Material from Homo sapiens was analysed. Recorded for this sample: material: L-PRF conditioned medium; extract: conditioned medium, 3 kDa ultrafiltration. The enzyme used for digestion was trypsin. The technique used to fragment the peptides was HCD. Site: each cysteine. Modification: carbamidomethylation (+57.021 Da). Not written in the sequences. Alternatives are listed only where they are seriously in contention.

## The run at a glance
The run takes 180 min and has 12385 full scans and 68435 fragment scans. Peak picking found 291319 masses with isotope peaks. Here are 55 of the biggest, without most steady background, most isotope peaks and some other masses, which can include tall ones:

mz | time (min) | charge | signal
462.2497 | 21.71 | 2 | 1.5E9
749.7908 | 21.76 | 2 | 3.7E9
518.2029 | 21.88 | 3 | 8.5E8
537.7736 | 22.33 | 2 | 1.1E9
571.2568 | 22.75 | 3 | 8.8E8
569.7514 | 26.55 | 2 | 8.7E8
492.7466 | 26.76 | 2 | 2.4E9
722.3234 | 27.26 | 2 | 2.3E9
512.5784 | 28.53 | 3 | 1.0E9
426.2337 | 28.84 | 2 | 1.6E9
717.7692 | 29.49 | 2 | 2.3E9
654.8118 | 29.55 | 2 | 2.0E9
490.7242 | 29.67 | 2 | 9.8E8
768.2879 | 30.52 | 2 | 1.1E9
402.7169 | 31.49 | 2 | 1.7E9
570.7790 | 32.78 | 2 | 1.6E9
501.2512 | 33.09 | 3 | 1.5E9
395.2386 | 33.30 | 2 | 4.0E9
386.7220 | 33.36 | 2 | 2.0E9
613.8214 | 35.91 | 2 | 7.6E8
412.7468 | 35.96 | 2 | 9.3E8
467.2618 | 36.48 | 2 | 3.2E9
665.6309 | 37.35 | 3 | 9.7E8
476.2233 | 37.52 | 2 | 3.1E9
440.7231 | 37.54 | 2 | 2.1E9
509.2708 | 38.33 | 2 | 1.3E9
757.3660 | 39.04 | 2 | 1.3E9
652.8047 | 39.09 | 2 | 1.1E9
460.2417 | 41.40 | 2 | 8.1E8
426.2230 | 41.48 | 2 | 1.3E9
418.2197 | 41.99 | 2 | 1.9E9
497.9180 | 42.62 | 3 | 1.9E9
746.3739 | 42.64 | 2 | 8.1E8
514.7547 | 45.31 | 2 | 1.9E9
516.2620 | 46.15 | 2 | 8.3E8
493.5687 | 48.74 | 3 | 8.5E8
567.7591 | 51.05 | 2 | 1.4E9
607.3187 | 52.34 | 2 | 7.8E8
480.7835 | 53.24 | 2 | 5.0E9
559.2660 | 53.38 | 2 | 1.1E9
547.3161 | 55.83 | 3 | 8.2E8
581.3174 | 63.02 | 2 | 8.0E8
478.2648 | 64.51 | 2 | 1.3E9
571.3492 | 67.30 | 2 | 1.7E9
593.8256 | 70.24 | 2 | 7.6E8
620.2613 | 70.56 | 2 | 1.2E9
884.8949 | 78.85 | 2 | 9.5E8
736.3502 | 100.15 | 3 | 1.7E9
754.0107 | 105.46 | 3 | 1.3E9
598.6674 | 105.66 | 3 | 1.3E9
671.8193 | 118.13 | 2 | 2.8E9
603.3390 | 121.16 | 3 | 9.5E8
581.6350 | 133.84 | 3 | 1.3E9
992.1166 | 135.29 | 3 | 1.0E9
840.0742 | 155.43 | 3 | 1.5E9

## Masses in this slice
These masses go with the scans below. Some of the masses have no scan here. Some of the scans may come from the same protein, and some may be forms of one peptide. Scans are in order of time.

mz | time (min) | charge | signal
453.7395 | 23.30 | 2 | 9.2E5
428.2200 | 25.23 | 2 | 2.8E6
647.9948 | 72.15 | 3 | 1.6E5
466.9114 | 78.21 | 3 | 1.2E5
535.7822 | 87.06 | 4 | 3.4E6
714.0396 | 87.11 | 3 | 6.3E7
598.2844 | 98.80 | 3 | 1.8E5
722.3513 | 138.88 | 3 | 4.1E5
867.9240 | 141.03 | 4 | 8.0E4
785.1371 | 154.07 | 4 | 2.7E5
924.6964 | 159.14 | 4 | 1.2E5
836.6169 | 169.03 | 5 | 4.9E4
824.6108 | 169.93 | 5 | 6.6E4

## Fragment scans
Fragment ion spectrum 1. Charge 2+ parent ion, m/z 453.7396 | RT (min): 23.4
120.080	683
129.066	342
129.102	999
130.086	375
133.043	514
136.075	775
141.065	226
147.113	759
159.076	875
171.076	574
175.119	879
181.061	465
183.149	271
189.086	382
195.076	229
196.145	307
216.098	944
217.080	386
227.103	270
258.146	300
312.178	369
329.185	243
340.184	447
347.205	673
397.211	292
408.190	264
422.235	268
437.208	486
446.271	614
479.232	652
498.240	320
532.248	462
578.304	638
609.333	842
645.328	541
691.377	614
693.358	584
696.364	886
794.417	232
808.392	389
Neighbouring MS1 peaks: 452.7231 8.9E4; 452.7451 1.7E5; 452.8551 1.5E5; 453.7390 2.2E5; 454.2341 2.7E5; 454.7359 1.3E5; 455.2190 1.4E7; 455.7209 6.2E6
Assigned peaks:
129.102  y1-H2O
130.086  y1-NH3
133.043  immonium C(cam)
147.113  y1
216.098  b2
329.185  b3
408.190  y3
479.232  y4
578.304  y5
691.377  y6
Rank 1: SQLVACTK
Probability correct: 0.99
Source protein: Talin-1 (TLN1, Q9Y490)

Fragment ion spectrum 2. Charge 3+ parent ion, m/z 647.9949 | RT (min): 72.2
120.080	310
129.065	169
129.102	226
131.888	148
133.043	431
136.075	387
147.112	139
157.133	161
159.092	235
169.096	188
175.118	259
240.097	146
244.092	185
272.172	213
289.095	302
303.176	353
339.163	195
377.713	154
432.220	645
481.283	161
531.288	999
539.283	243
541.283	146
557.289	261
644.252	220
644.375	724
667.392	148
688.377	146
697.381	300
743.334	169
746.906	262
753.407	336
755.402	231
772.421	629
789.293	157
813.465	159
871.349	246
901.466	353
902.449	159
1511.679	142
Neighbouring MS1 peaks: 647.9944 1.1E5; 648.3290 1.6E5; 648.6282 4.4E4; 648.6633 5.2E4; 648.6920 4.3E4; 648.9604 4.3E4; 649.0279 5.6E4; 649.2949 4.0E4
Assigned peaks:
129.065  int. AG
133.043  immonium C(cam)
169.096  b2
175.118  y1
289.095  int. CQ
303.176  y3
377.713  y7-H2O^2
432.220  y4
531.288  y5
539.283  b6-H2O
557.289  b6
644.375  y6
753.407  b8
755.402  y7-NH3
772.421  y7
901.466  y8
Rank 1: APTISSPVCQEQLVEAGR
Probability correct: 0.99
Source protein: Talin-1 (TLN1, Q9Y490)

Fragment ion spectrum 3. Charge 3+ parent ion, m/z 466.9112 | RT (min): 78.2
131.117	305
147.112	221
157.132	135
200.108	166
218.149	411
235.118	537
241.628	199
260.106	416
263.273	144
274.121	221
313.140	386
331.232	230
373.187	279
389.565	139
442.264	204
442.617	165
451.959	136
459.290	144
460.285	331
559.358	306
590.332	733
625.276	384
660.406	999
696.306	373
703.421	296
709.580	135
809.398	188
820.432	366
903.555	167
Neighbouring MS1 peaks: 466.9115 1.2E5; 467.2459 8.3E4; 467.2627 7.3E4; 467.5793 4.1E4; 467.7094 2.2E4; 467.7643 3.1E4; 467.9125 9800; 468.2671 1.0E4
Assigned peaks:
147.112  y1
218.149  y2
235.118  b2
260.106  int. MQ
313.140  b5^2
331.232  y3
373.187  int. LMQ
442.264  y4-NH3
459.290  y4
590.332  y5
625.276  b5
696.306  b6
703.421  y6
809.398  b7
Rank 1: PHFQDALMQLAK
Probability correct: 0.99
Source protein: Talin-1 (TLN1, Q9Y490)

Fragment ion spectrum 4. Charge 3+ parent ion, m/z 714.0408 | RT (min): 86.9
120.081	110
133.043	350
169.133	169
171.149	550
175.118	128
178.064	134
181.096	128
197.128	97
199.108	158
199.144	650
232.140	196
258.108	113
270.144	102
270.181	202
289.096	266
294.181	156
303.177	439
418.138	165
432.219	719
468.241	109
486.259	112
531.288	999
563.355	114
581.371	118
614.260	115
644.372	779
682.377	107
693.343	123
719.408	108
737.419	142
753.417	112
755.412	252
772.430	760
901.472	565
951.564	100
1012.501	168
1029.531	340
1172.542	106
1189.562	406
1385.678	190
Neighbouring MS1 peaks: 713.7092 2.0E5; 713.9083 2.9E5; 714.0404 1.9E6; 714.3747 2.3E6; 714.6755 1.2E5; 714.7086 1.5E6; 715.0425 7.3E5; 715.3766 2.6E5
Against scan 2, the neutral mass is about 198.14 Da heavier. Shared peaks include scan 2's y1, y3, y4, y5, y6, y7 and y8.
Assigned peaks:
133.043  immonium C(cam)
169.133  int. PV-CO
171.149  a2
175.118  y1
181.096  int. PT-H2O
197.128  int. PV
199.108  int. PT
199.144  b2
232.140  y2
258.108  int. QE
270.144  int. APT
270.181  b3
289.096  int. CQ
303.177  y3
418.138  int. CQE
432.219  y4
486.259  int. PTISS
531.288  y5
563.355  b6-H2O
614.260  int. PVCQE
644.372  y6
693.343  y12^2
737.419  b8-H2O
772.430  y7
901.472  y8
1012.501  y9-NH3
1029.531  y9
1172.542  y10-NH3
1189.562  y10
1385.678  y12
Rank 1: VVAPTISSPVCQEQLVEAGR
Probability correct: 0.99
Source protein: Talin-1 (TLN1, Q9Y490)

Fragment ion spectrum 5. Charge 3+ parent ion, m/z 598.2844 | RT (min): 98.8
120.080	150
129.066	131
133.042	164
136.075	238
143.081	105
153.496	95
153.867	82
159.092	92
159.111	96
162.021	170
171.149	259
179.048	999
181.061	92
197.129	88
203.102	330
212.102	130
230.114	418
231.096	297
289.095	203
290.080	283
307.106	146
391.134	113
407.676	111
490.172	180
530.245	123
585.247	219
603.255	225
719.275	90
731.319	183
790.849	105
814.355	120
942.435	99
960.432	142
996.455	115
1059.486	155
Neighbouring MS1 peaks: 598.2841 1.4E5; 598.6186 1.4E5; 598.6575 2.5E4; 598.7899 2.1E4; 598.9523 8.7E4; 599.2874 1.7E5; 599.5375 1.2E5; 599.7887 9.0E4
Assigned peaks:
133.042  immonium C(cam)
143.081  int. AA
179.048  y1
203.102  a2
212.102  int. QT-H2O
230.114  int. QT
231.096  b2
289.095  y2-H2O
290.080  y2-NH3
307.106  y2
391.134  y3-NH3
490.172  b5
585.247  b6-H2O
603.255  b6
731.319  b7
814.355  b8-H2O
960.432  b9
1059.486  b10
Rank 1: TEDSGLQTQVIAAATQC
Probability correct: 0.99
Source protein: Talin-1 (TLN1, Q9Y490)

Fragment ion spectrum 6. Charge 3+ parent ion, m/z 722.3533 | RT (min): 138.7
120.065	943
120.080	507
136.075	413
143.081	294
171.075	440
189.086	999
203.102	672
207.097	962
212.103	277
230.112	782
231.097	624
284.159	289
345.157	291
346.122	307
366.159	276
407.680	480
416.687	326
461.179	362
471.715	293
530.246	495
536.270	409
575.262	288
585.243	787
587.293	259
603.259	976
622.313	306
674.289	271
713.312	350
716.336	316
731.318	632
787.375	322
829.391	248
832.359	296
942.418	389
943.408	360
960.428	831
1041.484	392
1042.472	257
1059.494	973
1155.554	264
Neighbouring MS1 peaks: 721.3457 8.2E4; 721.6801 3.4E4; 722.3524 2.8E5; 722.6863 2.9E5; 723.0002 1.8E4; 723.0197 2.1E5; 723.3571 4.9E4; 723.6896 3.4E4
Relative to scan 5, the neutral mass is about 372.21 Da heavier. Recurring here: that scan's b2, b6, b7, b9 and b10.
Assigned peaks:
120.065  y1
143.081  int. AA
189.086  y2-H2O
203.102  a2
207.097  y2
212.103  int. QT-H2O
230.112  int. QT
231.097  b2
345.157  int. CAL
346.122  b3
461.179  int. ATQC
575.262  a6
585.243  b6-H2O
603.259  b6
713.312  b7-H2O
731.318  b7
832.359  b8
942.418  b9-H2O
960.428  b9
1041.484  b10-H2O
1042.472  b10-NH3
1059.494  b10
1155.554  b11-NH3
Rank 1: TEDSGLQTQVIAAATQCALST
Probability correct: 0.90
Source protein: Talin-1 (TLN1, Q9Y490)

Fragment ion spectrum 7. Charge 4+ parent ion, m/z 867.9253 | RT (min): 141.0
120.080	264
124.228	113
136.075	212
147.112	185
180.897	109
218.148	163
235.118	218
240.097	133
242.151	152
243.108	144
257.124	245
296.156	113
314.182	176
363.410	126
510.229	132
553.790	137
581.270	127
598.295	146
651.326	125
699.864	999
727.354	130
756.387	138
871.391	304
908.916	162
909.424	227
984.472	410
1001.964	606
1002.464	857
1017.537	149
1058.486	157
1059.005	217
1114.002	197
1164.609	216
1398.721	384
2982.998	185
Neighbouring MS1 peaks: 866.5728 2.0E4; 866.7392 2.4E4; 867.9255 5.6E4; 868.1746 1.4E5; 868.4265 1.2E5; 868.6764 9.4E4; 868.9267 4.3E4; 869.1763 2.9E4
Assigned peaks:
120.080  immonium F
147.112  y1
218.148  y2
235.118  int. PH
242.151  int. LQ
243.108  b3
257.124  int. QQ
510.229  b6-NH3
581.270  b7-NH3
598.295  b7
651.326  y11^2
699.864  y12^2
871.391  b10
908.916  y16^2
909.424  y16^2 iso1
984.472  b11
1001.964  y18^2
1002.464  y18^2 iso1
1017.537  y9
1058.486  y19^2
1114.002  y20-NH3^2
1164.609  y10
1398.721  y12
Rank 1: AGNVGQASGELLQQIGESDTDPHFQDALMQLAK
Probability correct: 0.90
Source protein: Talin-1 (TLN1, Q9Y490)

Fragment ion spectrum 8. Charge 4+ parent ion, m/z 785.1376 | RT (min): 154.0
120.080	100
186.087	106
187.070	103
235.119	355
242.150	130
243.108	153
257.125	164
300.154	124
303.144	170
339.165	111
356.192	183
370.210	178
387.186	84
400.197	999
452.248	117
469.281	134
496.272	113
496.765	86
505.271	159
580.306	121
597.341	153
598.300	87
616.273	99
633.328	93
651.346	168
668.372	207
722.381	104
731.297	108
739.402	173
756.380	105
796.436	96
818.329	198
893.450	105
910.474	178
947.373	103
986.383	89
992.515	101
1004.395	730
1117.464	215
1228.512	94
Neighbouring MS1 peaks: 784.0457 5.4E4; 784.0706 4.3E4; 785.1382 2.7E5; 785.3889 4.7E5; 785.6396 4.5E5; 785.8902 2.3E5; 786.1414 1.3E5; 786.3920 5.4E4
Assigned peaks:
120.080  immonium F
186.087  int. GQ
187.070  int. GE
235.119  int. PH
242.150  int. LQ
243.108  b2
257.125  int. QQ
300.154  int. GEL
303.144  y2
339.165  b3-NH3
356.192  b3
370.210  int. LQQ
387.186  int. SGEL
400.197  y3
452.248  b4-NH3
469.281  b4
580.306  b5-NH3
597.341  b5
616.273  y5
651.346  b6-NH3
668.372  b6
722.381  b7-NH3
731.297  y6
739.402  b7
796.436  b8
818.329  y7
893.450  b9-NH3
910.474  b9
947.373  y8
986.383  y9-H2O
992.515  b10-NH3
1004.395  y9
1228.512  y11-NH3
Rank 1: QNLLQAAGNVGQASGELLQQIGESDTDPHF
Probability correct: 0.99
Source protein: Talin-1 (TLN1, Q9Y490)

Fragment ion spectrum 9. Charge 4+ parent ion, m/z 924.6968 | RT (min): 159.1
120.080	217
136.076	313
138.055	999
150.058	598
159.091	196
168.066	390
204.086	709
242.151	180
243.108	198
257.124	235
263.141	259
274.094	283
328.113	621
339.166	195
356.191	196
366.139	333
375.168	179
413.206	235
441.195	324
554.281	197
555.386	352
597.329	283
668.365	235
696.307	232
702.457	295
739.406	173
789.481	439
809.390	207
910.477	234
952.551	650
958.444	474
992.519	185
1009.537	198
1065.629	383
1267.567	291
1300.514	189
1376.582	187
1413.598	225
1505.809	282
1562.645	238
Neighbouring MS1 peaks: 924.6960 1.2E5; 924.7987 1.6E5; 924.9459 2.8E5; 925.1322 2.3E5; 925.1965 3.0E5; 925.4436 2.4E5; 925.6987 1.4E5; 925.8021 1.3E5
Against scan 8, the neutral mass is about 558.24 Da heavier. The peaks in common include scan 8's b2, b3, b5, b6, b7 and b9. Moved by the same mass: that scan's y3 to 958.444 (y8 here), y7 to 1376.582 (y12 here), y9 to 1562.645 (y14 here).
Assigned peaks:
120.080  immonium F
150.058  y1
243.108  b2
257.124  int. GQA
263.141  y2
339.166  b3-NH3
356.191  b3
597.329  b5
668.365  b6
696.307  int. PHFQDA
739.406  b7
910.477  b9
958.444  y8
992.519  b10-NH3
1009.537  b10
1376.582  y12
1562.645  y14
Rank 1: QNLLQAAGNVGQASGELLQQIGESDTDPHFQDALM
Probability correct: 0.90
Source protein: Talin-1 (TLN1, Q9Y490)

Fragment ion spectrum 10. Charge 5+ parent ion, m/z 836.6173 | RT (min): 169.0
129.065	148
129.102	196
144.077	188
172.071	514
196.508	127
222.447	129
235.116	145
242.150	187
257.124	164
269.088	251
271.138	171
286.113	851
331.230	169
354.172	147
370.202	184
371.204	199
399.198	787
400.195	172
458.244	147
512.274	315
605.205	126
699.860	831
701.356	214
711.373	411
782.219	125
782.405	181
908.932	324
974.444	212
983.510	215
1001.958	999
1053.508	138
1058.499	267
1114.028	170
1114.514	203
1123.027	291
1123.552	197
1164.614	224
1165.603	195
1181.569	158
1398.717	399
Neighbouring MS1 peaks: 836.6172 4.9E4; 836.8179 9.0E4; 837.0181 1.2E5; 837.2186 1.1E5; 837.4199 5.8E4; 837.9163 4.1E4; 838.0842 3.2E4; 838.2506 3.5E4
Assigned peaks:
129.065  int. AG
129.102  y1-H2O
144.077  a1
172.071  b1
235.116  int. PH
242.150  int. LQ
257.124  int. QQ
269.088  b2-NH3
271.138  int. QAA
286.113  b2
331.230  y3
371.204  a3
399.198  b3
512.274  b4
699.860  y12^2
711.373  b6
782.405  b7
908.932  y16^2
1001.958  y18^2
1058.499  y19^2
1114.028  y20-NH3^2
1164.614  y10
1398.717  y12
Rank 1: [Carbamyl]-QNLLQAAGNVGQASGELLQQIGESDTDPHFQDALMQLAK
Probability correct: 0.40
Also possible: anything else, probability 0.60
Source protein: Talin-1 (TLN1, Q9Y490), if the peptide is right

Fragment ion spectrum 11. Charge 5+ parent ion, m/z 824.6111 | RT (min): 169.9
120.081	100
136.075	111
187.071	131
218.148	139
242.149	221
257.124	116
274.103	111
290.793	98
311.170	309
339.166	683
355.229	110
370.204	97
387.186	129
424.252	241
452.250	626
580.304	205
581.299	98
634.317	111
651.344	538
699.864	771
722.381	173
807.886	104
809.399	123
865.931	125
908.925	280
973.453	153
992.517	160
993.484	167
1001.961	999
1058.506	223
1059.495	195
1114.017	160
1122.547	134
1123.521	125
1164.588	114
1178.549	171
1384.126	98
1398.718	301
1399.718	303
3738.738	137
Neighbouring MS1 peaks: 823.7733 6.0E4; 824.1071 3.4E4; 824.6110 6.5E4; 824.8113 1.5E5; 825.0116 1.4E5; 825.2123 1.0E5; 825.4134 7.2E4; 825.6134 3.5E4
Relative to scan 7, this peptide measures about 650.35 Da heavier. Recurring here: that scan's y2, y12, y12^2, y16^2, y18^2 and y19^2.
Assigned peaks:
120.081  immonium F
187.071  int. GE
218.148  y2
242.149  int. LQ
257.124  int. QQ
274.103  int. SGE
311.170  a3
339.166  b3
387.186  int. SGEL
424.252  a4
452.250  b4
580.304  b5
634.317  b6-NH3
651.344  b6
699.864  y12^2
722.381  b7
908.925  y16^2
973.453  y17^2
992.517  b10
1001.961  y18^2
1058.506  y19^2
1114.017  y20-NH3^2
1122.547  y20^2
1398.718  y12
1399.718  y12 iso1
Rank 1: [Gln->pyro-Glu]-QNLLQAAGNVGQASGELLQQIGESDTDPHFQDALMQLAK
Probability correct: 0.90
Source protein: Talin-1 (TLN1, Q9Y490)

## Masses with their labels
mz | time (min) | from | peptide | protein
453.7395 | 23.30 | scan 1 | SQLVACTK | TLN1
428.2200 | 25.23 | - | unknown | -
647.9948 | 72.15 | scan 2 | APTISSPVCQEQLVEAGR | TLN1
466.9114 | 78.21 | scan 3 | PHFQDALMQLAK | TLN1
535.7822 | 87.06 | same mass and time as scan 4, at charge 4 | VVAPTISSPVCQEQLVEAGR | TLN1
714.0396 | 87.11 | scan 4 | VVAPTISSPVCQEQLVEAGR | TLN1
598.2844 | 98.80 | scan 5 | TEDSGLQTQVIAAATQC | TLN1
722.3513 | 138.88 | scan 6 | TEDSGLQTQVIAAATQCALST | TLN1
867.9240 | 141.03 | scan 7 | AGNVGQASGELLQQIGESDTDPHFQDALMQLAK | TLN1
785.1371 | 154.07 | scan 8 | QNLLQAAGNVGQASGELLQQIGESDTDPHF | TLN1
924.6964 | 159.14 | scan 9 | QNLLQAAGNVGQASGELLQQIGESDTDPHFQDALM | TLN1
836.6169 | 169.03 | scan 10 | [Carbamyl]-QNLLQAAGNVGQASGELLQQIGESDTDPHFQDALMQLAK (only a guess) | TLN1, if the peptide is right
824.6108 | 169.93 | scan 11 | [Gln->pyro-Glu]-QNLLQAAGNVGQASGELLQQIGESDTDPHFQDALMQLAK | TLN1

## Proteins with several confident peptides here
- Scans 1, 2, 3, 4, 5, 6, 7, 8, 9 and 11: 10 peptides of Talin-1 (TLN1, Q9Y490). These scans cover residues 635-673 and 693-741 of its 2541 residues. Scan 10 may belong here too.